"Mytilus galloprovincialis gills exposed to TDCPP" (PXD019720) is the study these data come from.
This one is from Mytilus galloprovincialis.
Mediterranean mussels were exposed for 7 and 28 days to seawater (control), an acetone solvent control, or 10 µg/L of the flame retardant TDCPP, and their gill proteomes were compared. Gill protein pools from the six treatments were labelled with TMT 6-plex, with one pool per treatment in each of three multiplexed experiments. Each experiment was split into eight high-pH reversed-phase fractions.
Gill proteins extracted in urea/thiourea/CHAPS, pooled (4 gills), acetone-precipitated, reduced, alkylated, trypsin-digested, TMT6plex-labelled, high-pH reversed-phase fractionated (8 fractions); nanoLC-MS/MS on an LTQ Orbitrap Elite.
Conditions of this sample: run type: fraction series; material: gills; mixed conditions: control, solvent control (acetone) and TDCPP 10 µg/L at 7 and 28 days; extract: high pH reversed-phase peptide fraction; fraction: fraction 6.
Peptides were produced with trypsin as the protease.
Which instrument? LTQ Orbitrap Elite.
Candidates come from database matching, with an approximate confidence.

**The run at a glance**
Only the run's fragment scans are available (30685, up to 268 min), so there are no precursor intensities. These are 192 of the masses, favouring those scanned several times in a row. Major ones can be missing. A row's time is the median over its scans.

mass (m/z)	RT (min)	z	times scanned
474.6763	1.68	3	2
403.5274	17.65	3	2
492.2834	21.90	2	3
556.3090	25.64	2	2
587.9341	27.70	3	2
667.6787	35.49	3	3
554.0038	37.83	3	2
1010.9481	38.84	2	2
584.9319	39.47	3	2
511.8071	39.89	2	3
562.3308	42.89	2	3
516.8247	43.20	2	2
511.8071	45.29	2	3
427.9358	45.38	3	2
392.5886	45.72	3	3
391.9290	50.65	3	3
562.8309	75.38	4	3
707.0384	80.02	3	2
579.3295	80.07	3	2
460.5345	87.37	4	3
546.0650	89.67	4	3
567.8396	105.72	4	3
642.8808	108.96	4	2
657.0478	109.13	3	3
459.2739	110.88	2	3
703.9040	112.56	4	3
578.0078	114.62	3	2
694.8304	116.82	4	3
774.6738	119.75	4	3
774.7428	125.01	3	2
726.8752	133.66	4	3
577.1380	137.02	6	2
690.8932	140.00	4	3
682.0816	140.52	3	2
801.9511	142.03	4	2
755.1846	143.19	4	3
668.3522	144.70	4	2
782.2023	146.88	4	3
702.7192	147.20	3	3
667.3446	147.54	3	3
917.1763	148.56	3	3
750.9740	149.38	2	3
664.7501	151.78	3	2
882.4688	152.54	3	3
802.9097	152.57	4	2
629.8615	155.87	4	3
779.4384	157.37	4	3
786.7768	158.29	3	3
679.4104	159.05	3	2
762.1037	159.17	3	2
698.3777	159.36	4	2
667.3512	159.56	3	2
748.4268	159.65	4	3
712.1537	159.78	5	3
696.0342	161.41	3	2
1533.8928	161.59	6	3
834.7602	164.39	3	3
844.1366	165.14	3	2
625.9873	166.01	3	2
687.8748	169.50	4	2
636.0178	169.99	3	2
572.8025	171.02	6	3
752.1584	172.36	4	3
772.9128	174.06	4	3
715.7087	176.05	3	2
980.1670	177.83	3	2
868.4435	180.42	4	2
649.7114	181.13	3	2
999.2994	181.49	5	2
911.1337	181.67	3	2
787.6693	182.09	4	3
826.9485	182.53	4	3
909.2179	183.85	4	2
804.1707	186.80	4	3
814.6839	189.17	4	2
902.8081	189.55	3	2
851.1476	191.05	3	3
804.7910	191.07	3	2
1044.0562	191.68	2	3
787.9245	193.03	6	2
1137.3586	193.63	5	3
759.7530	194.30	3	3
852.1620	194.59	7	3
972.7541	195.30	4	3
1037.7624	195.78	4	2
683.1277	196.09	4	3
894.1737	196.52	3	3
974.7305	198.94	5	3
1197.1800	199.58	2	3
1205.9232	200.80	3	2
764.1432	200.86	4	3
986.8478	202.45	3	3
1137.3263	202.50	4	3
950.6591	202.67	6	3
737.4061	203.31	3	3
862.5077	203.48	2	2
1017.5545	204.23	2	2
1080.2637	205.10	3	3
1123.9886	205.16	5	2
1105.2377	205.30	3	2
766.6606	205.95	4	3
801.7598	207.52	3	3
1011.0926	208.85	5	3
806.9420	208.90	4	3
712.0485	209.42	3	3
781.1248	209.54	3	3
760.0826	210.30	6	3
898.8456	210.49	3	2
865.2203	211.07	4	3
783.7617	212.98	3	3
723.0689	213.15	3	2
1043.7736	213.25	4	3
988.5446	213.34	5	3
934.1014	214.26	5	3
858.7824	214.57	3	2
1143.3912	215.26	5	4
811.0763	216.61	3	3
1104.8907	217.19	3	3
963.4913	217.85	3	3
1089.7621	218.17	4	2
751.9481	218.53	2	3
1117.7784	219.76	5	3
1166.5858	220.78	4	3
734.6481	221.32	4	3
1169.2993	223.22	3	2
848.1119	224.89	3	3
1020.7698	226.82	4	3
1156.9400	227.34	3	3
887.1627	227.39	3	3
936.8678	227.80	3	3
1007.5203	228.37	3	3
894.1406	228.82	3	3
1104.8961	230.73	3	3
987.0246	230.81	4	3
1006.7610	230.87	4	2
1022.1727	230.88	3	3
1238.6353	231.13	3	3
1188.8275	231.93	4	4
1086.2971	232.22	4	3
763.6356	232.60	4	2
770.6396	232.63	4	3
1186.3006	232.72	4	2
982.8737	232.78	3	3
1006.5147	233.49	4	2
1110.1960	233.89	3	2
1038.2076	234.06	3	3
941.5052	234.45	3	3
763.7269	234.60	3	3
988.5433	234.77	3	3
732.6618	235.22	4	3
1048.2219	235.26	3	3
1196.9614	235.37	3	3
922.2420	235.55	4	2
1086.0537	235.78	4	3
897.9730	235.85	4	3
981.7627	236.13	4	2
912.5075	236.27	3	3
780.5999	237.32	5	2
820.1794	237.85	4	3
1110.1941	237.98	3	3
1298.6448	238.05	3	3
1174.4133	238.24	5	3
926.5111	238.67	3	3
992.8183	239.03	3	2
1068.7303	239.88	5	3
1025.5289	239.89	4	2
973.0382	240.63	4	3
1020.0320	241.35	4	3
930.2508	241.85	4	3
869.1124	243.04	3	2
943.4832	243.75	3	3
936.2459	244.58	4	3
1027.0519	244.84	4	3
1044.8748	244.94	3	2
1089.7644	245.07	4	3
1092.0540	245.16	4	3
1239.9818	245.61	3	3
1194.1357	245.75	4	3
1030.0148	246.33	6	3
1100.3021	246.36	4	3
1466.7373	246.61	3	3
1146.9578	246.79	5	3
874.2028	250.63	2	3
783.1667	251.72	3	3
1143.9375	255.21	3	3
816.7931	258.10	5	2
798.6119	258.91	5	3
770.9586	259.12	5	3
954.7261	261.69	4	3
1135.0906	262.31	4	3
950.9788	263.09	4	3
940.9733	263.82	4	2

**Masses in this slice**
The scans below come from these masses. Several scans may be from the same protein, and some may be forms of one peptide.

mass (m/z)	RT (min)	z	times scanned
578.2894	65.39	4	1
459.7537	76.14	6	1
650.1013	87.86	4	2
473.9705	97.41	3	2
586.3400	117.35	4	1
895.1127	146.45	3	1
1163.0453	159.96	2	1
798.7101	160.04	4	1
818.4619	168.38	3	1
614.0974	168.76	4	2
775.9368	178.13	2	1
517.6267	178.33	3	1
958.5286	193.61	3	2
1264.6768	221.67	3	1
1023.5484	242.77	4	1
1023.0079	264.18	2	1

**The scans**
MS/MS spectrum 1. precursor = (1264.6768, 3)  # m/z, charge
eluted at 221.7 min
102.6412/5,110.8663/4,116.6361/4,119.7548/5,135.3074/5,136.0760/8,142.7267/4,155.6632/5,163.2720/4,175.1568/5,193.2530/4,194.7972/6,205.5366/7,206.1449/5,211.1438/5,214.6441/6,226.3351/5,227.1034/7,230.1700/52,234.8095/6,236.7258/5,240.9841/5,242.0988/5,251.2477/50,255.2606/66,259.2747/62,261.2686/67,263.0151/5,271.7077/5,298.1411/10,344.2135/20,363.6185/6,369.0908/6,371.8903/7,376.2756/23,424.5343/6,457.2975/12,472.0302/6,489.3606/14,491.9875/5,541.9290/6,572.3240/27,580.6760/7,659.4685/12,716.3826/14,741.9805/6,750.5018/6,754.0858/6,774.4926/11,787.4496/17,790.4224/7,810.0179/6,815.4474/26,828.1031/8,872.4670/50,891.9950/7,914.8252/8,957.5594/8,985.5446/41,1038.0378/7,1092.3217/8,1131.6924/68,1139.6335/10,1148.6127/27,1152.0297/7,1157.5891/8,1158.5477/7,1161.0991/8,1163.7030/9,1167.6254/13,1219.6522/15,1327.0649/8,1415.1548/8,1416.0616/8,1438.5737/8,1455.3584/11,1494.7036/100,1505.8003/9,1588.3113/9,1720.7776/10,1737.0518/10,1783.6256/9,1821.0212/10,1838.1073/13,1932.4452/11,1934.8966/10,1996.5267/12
Interpretation: (tmt)-NLDSGVGLYAC(cam)DPEAYTTFK(tmt)PLFDAVIK(tmt)
Conf.: firm
Other candidates: nothing close
Annotated peaks: imm(Y) 136.0760, internal-PL 211.1438, internal-PE 227.1034, tag ion 230.1700, internal-PEA 298.1411, b1 344.2135, y1 376.2756, b2 457.2975, y2 489.3606, b3 572.3240, y4 659.4685, b5 716.3826, y5 774.4926, a6 787.4496, b6 815.4474, b7 872.4670, a8 957.5594, b8 985.5446, y8 1131.6924, b9 1148.6127, b10 1219.6522, b12 1494.7036, y11 1737.0518, y12 1838.1073

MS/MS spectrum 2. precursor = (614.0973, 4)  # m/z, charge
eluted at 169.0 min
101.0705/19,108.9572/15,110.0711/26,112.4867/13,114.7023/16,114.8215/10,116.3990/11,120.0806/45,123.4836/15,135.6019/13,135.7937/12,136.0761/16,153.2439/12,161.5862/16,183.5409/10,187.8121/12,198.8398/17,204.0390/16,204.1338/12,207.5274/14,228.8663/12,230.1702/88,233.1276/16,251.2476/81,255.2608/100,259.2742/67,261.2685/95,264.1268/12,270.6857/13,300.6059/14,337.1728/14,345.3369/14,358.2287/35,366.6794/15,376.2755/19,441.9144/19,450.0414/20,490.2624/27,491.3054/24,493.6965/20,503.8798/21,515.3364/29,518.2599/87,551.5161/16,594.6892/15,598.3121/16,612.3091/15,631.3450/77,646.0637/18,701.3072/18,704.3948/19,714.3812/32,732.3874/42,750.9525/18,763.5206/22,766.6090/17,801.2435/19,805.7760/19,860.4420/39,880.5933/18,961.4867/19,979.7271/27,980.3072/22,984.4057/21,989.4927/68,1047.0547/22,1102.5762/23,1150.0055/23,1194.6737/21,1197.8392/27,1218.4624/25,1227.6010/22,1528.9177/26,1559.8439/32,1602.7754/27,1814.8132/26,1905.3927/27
Interpretation: (tmt)-QC(cam)LTQELFDQLK(tmt)DK(tmt)
Conf.: firm
Other candidates: nothing close
Annotated peaks: imm(Q) 101.0705, imm(F) 120.0806, tag ion 230.1702, b1 358.2287, y1 376.2755, a2 490.2624, y2 491.3054, b2 518.2599, b3 631.3450, a4 704.3948, b4-H2O 714.3812, b4 732.3874, b5 860.4420, b6 989.4927, b7 1102.5762

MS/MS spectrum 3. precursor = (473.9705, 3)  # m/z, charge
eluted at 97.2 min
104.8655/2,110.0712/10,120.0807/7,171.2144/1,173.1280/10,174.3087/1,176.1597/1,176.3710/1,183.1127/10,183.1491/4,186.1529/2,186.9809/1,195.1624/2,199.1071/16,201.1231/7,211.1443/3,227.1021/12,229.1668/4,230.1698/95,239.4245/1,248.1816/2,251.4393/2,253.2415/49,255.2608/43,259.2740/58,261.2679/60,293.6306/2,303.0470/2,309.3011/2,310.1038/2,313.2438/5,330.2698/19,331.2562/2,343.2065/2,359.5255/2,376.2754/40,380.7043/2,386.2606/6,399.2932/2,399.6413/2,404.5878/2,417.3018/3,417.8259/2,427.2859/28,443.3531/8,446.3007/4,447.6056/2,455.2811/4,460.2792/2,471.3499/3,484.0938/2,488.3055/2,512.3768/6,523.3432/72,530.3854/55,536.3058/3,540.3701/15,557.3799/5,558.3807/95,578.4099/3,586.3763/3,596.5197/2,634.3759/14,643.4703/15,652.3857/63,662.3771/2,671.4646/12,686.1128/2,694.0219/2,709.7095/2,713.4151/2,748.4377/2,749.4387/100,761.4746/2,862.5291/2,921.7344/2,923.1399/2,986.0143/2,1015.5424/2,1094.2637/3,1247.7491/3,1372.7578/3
Interpretation: LSK(tmt)LPEFK(tmt)
Conf.: firm
Other candidates: nothing close
Annotated peaks: imm(F) 120.0807, a2 173.1280, b2-H2O 183.1127, internal-LP-CO 183.1491, internal-PE-CO 199.1071, b2 201.1231, internal-LP 211.1443, internal-PE 227.1021, tag ion 230.1698, y1 376.2754, internal-K(tmt)L-CO 443.3531, internal-K(tmt)L 471.3499, y2 523.3432, a3 530.3854, b3-H2O 540.3701, b3 558.3807, y3-H2O 634.3759, a4 643.4703, y3 652.3857, b4 671.4646, y4 749.4387, y5 862.5291

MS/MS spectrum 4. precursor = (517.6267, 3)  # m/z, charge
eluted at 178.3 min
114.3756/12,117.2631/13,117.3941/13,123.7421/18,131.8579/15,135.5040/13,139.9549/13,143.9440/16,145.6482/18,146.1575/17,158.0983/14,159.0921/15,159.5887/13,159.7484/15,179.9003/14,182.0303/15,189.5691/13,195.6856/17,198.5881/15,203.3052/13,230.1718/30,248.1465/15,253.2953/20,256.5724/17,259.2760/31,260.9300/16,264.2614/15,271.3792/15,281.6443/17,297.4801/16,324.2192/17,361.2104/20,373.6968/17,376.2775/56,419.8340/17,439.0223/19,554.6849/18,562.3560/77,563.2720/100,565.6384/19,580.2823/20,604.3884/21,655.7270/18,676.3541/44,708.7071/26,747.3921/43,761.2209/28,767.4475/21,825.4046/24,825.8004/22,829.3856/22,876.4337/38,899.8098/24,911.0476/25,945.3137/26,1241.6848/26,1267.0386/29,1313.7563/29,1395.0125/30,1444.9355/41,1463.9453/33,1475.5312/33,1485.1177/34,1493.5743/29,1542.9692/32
Interpretation: (tmt)-MSDLAELWK(tmt)
Conf.: firm
Other candidates: nothing close
Annotated peaks: imm(W) 159.0921, tag ion 230.1718, b1 361.2104, y1 376.2775, y2 562.3560, b3 563.2720, b4 676.3541, b5 747.3921, b6 876.4337

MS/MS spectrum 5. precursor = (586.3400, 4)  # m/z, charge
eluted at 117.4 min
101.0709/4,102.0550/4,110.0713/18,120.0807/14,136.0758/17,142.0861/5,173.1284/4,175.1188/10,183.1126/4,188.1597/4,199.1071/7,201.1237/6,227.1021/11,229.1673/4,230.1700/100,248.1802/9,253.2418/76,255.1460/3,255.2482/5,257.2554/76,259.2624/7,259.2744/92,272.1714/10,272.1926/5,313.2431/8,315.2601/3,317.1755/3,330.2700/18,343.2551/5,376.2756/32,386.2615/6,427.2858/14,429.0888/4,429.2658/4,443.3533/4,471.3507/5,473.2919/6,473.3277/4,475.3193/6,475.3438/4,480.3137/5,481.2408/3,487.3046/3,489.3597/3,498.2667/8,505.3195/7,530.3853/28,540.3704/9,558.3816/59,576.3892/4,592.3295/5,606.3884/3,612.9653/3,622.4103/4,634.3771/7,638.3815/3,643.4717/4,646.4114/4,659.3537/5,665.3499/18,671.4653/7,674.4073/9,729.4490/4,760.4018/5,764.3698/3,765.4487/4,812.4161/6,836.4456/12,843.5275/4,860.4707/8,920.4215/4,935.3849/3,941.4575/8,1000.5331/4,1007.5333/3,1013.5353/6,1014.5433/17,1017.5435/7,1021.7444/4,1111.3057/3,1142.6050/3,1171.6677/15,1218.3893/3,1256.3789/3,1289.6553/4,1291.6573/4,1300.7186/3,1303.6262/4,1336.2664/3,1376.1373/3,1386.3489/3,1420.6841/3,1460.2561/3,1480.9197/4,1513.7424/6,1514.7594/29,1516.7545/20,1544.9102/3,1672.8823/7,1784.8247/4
Against scan 3, the neutral mass is about 922.44 Da heavier. The peaks in common include that scan's b2, b3, b4 and y1.
Interpretation: LSK(tmt)LPEFK(tmt)EFC(cam)EK(tmt)
Conf.: firm
Other candidates: nothing close
Annotated peaks: imm(E) 102.0550, imm(F) 120.0807, a2 173.1284, b2-H2O 183.1126, b2 201.1237, tag ion 230.1700, y1 376.2756, y2-H2O 487.3046, y2 505.3195, a3 530.3853, b3-H2O 540.3704, b3 558.3816, internal-EFK(tmt) 634.3771, a4 643.4717, y3 665.3499, b4 671.4653, y4 812.4161, y9++ 836.4456, internal-PEFK(tmt)E 860.4707, y5 941.4575, prec++ 1171.6677

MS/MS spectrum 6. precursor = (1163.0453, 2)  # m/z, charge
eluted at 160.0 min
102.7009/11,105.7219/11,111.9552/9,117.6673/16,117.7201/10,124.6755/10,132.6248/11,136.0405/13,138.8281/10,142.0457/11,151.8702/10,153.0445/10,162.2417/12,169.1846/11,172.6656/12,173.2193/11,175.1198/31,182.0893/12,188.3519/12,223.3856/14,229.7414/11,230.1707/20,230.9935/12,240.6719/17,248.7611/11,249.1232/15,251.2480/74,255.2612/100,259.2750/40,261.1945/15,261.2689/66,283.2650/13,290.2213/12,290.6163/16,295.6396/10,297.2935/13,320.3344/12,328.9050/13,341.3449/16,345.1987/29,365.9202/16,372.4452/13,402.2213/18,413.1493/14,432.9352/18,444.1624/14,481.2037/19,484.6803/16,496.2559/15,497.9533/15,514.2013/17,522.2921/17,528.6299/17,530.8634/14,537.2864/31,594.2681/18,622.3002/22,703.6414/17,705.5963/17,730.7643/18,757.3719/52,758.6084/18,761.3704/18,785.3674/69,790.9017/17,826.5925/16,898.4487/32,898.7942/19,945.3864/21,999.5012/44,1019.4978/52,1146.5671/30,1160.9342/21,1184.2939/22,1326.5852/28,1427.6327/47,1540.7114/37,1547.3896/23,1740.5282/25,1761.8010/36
Interpretation: (tmt)-DGYGYLTFC(cam)PTNLGTTC(cam)R
Conf.: firm
Other candidates: nothing close
Annotated peaks: y1 175.1198, tag ion 230.1707, b1 345.1987, b2 402.2213, a3 537.2864, y5 594.2681, b4 622.3002, a5 757.3719, b5 785.3674, b6 898.4487, b7 999.5012, y9 1019.4978, b8 1146.5671, y11 1326.5852, y12 1427.6327, y13 1540.7114

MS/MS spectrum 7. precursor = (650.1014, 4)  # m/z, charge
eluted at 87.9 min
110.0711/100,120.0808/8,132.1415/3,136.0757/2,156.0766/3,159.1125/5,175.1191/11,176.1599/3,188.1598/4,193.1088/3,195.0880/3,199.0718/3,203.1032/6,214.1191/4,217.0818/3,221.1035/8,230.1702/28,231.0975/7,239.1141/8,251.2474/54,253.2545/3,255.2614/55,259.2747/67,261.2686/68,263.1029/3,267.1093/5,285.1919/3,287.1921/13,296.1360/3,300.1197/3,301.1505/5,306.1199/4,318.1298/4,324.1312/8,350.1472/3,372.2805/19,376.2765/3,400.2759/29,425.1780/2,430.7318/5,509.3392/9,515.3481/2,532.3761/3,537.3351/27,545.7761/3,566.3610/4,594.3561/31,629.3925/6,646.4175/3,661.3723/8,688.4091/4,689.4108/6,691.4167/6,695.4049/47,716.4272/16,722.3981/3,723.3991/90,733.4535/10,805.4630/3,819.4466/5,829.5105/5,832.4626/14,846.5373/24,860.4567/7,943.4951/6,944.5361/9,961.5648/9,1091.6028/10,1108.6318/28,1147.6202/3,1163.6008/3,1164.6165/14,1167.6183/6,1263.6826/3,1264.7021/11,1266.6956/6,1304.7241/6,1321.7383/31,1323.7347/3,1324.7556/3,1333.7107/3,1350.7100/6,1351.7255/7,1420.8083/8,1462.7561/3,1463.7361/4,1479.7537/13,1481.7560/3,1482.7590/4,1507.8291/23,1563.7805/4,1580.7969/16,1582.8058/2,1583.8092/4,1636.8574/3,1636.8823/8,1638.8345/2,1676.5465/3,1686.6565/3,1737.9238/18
Interpretation: (tmt)-GIHGEHTESVGGVFDISNK(tmt)R
Conf.: firm
Other candidates: nothing close
Annotated peaks: imm(H) 110.0711, imm(F) 120.0808, y1 175.1191, internal-HG 195.0880, internal-ES-H2O 199.0718, internal-TE-CO 203.1032, internal-VGG 214.1191, internal-ES 217.0818, internal-HT-H2O 221.1035, tag ion 230.1702, internal-TE 231.0975, internal-HT 239.1141, internal-FD 263.1029, internal-EH 267.1093, b1 287.1921, internal-TES-H2O 300.1197, internal-SVGG 301.1505, internal-HGE-H2O 306.1199, internal-TES 318.1298, internal-HGE 324.1312, a2 372.2805, b2 400.2759, internal-GEHT 425.1780, b6++ 430.7318, a3 509.3392, y2-NH3 515.3481, y2 532.3761, b3 537.3351, b8++ 545.7761, a4 566.3610, b4 594.3561, y3-NH3 629.3925, y3 646.4175, y10++ 661.3723, a5 695.4049, y4-NH3 716.4272, b5 723.3991, y4 733.4535, y5-NH3 829.5105, a6 832.4626, y5 846.5373, b6 860.4567, b7-H2O 943.4951, y6-NH3 944.5361, y6 961.5648, y7-NH3 1091.6028, y7 1108.6318, y10-NH3 1304.7241, y10 1321.7383, y11 1420.8083, y12 1507.8291, y13 1636.8823, y14 1737.9238

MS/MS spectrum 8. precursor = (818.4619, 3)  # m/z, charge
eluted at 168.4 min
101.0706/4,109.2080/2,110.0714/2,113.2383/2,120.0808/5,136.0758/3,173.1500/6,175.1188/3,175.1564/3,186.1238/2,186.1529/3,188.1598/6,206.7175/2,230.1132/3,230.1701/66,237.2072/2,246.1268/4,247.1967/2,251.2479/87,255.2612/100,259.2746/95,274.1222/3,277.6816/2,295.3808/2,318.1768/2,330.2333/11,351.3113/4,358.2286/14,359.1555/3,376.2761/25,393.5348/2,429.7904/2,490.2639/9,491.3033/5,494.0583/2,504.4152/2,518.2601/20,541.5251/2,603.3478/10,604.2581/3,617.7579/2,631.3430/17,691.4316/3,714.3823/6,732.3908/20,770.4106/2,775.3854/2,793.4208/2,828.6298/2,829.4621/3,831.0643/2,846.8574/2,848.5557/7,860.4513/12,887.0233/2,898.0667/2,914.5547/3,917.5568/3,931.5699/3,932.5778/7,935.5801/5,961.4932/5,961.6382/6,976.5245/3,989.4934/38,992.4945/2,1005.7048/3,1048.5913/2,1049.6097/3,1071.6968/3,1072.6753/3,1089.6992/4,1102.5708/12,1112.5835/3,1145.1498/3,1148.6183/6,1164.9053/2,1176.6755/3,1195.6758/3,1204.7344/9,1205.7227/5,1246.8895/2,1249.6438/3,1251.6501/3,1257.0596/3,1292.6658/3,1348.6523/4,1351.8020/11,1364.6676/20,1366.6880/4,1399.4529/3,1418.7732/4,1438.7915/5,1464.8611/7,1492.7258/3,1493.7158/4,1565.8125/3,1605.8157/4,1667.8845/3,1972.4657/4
The same neutral mass as scan 2, in a different charge state. Recurring here: that scan's b2, b3, b4, b5, b6, b7, y1 and y2.
Interpretation: (tmt)-QC(cam)LTQELFDQLK(tmt)DK(tmt)
Conf.: firm
Other candidates: nothing close
Annotated peaks: imm(Q) 101.0706, imm(F) 120.0808, tag ion 230.1701, a1 330.2333, b1 358.2286, internal-TQE 359.1555, y1 376.2761, a2 490.2639, y2 491.3033, b2 518.2601, a3 603.3478, b3 631.3430, b4-H2O 714.3823, b4 732.3908, y3 848.5557, b5 860.4513, a6 961.4932, y4 961.6382, b6 989.4934, y13++ 1048.5913, y5-H2O 1071.6968, y5-NH3 1072.6753, y5 1089.6992, b7 1102.5708, y6 1204.7344, b8 1249.6438, y7 1351.8020, b9 1364.6676, y8 1464.8611, b10 1492.7258, b11 1605.8157

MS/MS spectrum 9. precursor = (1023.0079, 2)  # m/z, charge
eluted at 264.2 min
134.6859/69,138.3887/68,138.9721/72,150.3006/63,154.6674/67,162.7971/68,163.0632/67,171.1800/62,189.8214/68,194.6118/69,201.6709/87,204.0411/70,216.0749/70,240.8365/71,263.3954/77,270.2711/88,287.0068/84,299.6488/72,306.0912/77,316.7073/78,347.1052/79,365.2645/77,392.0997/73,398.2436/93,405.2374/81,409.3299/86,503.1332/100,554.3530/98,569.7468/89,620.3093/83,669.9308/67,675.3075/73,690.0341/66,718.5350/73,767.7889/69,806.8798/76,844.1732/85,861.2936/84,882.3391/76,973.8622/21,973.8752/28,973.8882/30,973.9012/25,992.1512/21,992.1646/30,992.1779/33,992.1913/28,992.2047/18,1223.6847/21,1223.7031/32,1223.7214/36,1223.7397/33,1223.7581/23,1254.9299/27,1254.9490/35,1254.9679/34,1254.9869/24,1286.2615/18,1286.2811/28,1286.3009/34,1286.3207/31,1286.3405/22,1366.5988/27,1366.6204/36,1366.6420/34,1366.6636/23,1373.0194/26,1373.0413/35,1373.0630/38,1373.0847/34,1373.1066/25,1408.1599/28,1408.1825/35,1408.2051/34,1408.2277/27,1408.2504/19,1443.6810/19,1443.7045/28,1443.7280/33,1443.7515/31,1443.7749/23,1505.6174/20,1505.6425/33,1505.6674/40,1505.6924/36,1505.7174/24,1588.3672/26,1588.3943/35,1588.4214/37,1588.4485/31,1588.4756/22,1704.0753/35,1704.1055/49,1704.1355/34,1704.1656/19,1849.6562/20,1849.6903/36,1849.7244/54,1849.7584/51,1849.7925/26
Interpretation: not identified

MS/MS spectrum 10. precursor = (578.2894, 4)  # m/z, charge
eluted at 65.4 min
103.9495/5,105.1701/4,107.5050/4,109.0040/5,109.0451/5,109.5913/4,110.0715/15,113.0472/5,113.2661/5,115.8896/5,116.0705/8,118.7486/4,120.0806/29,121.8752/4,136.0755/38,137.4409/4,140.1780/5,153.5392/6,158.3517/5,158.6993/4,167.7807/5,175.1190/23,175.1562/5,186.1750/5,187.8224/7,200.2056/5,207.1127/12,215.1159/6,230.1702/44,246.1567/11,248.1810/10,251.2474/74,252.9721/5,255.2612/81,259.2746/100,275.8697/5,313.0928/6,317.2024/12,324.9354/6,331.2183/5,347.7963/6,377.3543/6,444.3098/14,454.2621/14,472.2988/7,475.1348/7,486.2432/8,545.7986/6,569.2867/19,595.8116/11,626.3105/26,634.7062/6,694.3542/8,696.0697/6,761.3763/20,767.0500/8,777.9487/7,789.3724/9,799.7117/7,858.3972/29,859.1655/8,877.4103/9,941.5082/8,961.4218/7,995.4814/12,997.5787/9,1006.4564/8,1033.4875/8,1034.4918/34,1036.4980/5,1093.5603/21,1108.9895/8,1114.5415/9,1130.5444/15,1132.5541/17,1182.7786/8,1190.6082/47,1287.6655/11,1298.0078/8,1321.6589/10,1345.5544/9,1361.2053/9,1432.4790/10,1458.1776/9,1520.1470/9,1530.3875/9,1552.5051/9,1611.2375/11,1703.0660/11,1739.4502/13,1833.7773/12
Interpretation: (tmt)-SHDGYSFPPC(cam)SNK(tmt)EAR
Conf.: firm
Other candidates: nothing close
Annotated peaks: imm(H) 110.0715, imm(F) 120.0806, imm(Y) 136.0755, y1 175.1190, tag ion 230.1702, y2 246.1567, b1 317.2024, b2 454.2621, b3 569.2867, y8++ 595.8116, b4 626.3105, a5 761.3763, b5 789.3724, b6-H2O 858.3972, y7 1093.5603, y8 1190.6082, y9 1287.6655

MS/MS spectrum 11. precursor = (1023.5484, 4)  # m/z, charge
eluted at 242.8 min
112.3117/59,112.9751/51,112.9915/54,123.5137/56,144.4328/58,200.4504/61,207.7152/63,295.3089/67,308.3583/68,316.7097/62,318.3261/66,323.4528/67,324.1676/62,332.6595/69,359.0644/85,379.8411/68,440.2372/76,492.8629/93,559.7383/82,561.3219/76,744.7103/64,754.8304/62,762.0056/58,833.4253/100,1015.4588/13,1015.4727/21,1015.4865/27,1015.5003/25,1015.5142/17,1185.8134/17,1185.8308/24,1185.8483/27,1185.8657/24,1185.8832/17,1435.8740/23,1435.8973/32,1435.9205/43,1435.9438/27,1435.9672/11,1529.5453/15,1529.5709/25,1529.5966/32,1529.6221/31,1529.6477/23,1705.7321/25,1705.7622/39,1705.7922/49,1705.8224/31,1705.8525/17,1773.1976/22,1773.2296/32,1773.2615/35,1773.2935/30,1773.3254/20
Interpretation: unknown

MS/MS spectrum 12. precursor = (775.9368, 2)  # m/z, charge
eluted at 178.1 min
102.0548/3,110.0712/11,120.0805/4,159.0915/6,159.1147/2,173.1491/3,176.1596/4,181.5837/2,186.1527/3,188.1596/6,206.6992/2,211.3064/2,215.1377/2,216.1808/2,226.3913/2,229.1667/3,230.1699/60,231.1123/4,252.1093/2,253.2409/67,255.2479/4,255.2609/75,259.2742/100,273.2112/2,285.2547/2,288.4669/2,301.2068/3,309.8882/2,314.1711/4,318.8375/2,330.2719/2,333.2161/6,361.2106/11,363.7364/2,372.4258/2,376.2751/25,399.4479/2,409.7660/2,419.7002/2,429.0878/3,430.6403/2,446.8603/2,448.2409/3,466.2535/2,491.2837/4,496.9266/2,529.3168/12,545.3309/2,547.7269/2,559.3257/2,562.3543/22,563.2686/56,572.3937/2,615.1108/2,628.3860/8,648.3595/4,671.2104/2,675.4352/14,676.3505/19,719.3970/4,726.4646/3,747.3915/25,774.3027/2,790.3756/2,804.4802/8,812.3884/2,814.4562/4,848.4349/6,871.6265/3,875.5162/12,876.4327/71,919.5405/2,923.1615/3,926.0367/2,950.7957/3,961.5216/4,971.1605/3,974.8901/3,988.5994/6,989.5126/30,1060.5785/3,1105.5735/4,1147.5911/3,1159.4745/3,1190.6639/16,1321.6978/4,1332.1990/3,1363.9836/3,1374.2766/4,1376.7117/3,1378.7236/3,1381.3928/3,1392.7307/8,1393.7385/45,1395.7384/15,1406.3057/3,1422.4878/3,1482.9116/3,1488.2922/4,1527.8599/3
The same neutral mass as scan 4, in a different charge state and at about the same time. The peaks in common include scan 4's b1, b3, b4, b5, b6, y1 and y2.
Interpretation: (tmt)-MSDLAELWK(tmt)
Conf.: firm
Other candidates: nothing close
Annotated peaks: imm(E) 102.0548, imm(W) 159.0915, tag ion 230.1699, internal-LAE 314.1711, a1 333.2161, b1 361.2106, y1 376.2751, b2 448.2409, y2-NH3 545.3309, y2 562.3543, b3 563.2686, a4 648.3595, y3 675.4352, b4 676.3505, a5 719.3970, b5 747.3915, y4 804.4802, a6 848.4349, y5 875.5162, b6 876.4327, a7 961.5216, y6 988.5994, b7 989.5126, y8 1190.6639

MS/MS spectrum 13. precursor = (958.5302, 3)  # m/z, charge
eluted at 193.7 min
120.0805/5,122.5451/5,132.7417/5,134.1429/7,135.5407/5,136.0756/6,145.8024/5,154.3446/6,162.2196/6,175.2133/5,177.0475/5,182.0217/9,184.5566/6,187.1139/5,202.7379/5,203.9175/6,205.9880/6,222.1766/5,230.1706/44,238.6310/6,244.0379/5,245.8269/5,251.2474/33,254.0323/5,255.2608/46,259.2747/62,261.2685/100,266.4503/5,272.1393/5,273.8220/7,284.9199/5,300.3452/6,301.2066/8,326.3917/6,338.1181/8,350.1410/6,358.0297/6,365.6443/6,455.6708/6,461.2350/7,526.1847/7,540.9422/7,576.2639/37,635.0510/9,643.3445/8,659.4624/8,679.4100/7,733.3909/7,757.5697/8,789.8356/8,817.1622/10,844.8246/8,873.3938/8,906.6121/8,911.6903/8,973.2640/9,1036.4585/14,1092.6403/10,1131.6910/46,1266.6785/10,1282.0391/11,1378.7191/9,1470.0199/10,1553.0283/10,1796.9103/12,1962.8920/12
Relative to scan 1, the neutral mass is about 918.44 Da lighter. Shared peaks include that scan's y4 and y8. Shifted by that mass: that scan's b10 to 301.2066 (b1 here), b12 to 576.2639 (b3 here).
Interpretation: (tmt)-AC(cam)DPEAYTTFK(tmt)PLFDAVIK(tmt)
Conf.: fair
Other candidates: nothing close
Annotated peaks: imm(F) 120.0805, imm(Y) 136.0756, tag ion 230.1706, b1 301.2066, b2 461.2350, b3 576.2639, y4 659.4624, b6 873.3938, b7 1036.4585, y8 1131.6910

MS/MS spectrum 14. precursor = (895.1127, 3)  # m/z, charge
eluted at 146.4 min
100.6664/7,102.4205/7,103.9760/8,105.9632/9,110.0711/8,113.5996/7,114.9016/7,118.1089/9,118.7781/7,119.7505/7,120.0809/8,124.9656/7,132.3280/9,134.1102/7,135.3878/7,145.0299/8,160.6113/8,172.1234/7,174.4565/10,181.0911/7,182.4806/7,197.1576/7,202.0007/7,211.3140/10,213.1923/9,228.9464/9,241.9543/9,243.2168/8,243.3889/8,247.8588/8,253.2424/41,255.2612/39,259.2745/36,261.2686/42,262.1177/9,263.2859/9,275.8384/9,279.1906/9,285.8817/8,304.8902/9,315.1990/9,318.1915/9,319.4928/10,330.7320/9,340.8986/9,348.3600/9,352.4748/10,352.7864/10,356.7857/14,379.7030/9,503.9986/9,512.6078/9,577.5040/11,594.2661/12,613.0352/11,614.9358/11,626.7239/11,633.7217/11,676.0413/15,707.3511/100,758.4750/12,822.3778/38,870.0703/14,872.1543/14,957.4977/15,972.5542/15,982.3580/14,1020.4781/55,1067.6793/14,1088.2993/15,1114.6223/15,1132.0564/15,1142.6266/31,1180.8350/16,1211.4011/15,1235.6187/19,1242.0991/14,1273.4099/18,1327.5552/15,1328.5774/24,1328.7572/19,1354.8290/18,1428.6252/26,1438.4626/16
Interpretation: (tmt)-K(tmt)DGYGYLTFC(cam)PTN(deam)LGTTC(cam)R
Conf.: good
Other candidates: nothing close
Annotated peaks: imm(F) 120.0809, y5 594.2661, y6 707.3511, y7 822.3778, y9 1020.4781, b6 1142.6266, y12 1428.6252

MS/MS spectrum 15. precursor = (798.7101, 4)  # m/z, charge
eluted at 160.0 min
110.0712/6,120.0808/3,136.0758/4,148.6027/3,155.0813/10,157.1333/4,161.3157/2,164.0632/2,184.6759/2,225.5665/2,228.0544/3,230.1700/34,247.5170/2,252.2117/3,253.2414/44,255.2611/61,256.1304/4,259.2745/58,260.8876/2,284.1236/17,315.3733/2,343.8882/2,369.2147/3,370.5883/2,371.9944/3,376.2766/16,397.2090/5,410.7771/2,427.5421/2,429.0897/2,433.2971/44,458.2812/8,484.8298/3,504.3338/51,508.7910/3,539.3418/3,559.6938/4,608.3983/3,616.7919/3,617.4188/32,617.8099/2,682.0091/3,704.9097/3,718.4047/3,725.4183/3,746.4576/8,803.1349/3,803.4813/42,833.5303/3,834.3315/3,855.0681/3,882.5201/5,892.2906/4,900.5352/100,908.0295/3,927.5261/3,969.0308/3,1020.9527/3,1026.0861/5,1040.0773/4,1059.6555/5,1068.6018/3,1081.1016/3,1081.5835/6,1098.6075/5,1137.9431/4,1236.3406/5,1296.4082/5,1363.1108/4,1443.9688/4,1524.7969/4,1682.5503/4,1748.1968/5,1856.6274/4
Interpretation: (tmt)-IDMLK(tmt)K(tmt)TEEAC(cam)ATLPGELAGK(tmt)
Conf.: good
Other candidates: nothing close
Annotated peaks: internal-PG 155.0813, tag ion 230.1700, internal-PGE 284.1236, internal-TLPG 369.2147, y1 376.2766, internal-LPGE 397.2090, y2 433.2971, b2 458.2812, y3 504.3338, y4 617.4188, y5 746.4576, y6 803.4813, y7-H2O 882.5201, y7 900.5352, b5 1059.6555, b13-H2O++ 1081.1016

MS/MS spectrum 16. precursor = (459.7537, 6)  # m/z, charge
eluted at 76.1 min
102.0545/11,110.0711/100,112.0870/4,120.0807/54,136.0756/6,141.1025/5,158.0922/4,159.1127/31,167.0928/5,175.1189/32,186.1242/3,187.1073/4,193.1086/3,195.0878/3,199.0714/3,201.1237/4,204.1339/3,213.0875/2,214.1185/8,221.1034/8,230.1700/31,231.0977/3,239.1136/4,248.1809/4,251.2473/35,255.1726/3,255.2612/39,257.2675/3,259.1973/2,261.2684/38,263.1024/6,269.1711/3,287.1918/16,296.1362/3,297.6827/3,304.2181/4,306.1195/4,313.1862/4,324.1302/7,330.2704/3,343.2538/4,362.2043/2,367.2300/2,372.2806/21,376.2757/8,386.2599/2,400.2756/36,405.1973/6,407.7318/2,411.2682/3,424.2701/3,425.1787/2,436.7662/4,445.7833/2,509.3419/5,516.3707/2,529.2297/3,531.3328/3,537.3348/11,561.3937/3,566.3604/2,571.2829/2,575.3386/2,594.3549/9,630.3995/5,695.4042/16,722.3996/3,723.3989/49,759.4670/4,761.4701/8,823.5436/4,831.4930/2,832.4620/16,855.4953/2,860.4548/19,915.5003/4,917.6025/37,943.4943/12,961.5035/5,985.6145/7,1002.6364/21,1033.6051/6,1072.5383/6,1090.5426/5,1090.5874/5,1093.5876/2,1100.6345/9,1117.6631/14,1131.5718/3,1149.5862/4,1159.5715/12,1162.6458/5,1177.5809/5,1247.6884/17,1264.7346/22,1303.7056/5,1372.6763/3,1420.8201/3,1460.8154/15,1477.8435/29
Against scan 7, the neutral mass is about 156.10 Da heavier. Shared peaks include scan 7's b1, b2, b3, b4, b5, b6 and y1. Shifted by that mass: that scan's y5 to 1002.6364 (y6 here), y6 to 1117.6631 (y7 here), y7 to 1264.7346 (y8 here), y10 to 1477.8435 (y11 here).
Interpretation: (tmt)-GIHGEHTESVGGVFDISNK(tmt)RR
Conf.: firm
Other candidates: nothing close
Annotated peaks: imm(E) 102.0545, imm(H) 110.0711, imm(R-NH3) 112.0870, imm(F) 120.0807, y1-NH3 158.0922, internal-SV-CO 159.1127, internal-HG-CO 167.0928, y1 175.1189, internal-SV 187.1073, internal-HG 195.0878, internal-IS 201.1237, internal-TE-H2O 213.0875, internal-VGG 214.1185, internal-HT-H2O 221.1034, tag ion 230.1700, internal-TE 231.0977, internal-HT 239.1136, a1 259.1973, internal-FD 263.1024, b3++ 269.1711, b1 287.1918, b4++ 297.6827, internal-HGE-H2O 306.1195, internal-VGGV 313.1862, internal-HGE 324.1302, b5++ 362.2043, a2 372.2806, b2 400.2756, internal-GEHT 425.1787, y5-NH3++ 436.7662, a3 509.3419, b3 537.3348, a4 566.3604, b4 594.3549, a5 695.4042, b5 723.3989, a6 832.4620, b6 860.4548, b7-H2O 943.4943, b7 961.5035, y6-NH3 985.6145, y6 1002.6364, b8-H2O 1072.5383, b8 1090.5426, y7-NH3 1100.6345, y7 1117.6631, a9 1149.5862, b9-H2O 1159.5715, b9 1177.5809, y8 1264.7346, b12-H2O 1372.6763, y10 1420.8201, y11-NH3 1460.8154, y11 1477.8435

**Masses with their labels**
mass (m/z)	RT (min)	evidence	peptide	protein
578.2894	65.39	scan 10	(tmt)-SHDGYSFPPC(cam)SNK(tmt)EAR	Creatine kinase (A0A8B6G3F1)
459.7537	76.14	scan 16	(tmt)-GIHGEHTESVGGVFDISNK(tmt)RR	Creatine kinase (A0A8B6G3F1)
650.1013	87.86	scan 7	(tmt)-GIHGEHTESVGGVFDISNK(tmt)R	Creatine kinase (A0A8B6G3F1)
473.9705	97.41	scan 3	LSK(tmt)LPEFK(tmt)	Creatine kinase (A0A8B6G3F1)
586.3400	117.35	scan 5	LSK(tmt)LPEFK(tmt)EFC(cam)EK(tmt)	Creatine kinase (A0A8B6G3F1)
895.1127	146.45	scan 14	(tmt)-K(tmt)DGYGYLTFC(cam)PTN(deam)LGTTC(cam)R	Creatine kinase (A0A8B6G3F1)
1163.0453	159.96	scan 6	(tmt)-DGYGYLTFC(cam)PTNLGTTC(cam)R	Creatine kinase (A0A8B6G3F1)
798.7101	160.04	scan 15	(tmt)-IDMLK(tmt)K(tmt)TEEAC(cam)ATLPGELAGK(tmt)	Creatine kinase (A0A8B6G3F1)
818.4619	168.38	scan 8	(tmt)-QC(cam)LTQELFDQLK(tmt)DK(tmt)	Creatine kinase (A0A8B6G3F1)
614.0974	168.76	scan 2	(tmt)-QC(cam)LTQELFDQLK(tmt)DK(tmt)	Creatine kinase (A0A8B6G3F1)
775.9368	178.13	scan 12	(tmt)-MSDLAELWK(tmt)	Creatine kinase (A0A8B6G3F1)
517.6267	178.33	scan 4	(tmt)-MSDLAELWK(tmt)	Creatine kinase (A0A8B6G3F1)
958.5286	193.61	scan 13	(tmt)-AC(cam)DPEAYTTFK(tmt)PLFDAVIK(tmt) (uncertain)	Creatine kinase (A0A8B6G3F1), if the peptide is right
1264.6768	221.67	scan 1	(tmt)-NLDSGVGLYAC(cam)DPEAYTTFK(tmt)PLFDAVIK(tmt)	Creatine kinase (A0A8B6G3F1)
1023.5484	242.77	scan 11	no label	-
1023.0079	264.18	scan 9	no label	-

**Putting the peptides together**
- Scans 1, 2, 3, 4, 5, 6, 7, 8, 10, 12, 14, 15 and 16: 11 peptides of Creatine kinase (MGAL_10B039074, A0A8B6G3F1). These scans cover residues 1-9, 26-39, 57-84, 127-163, 259-277, 287-299 and 306-326 of its 341 residues. Scan 13 may belong here too.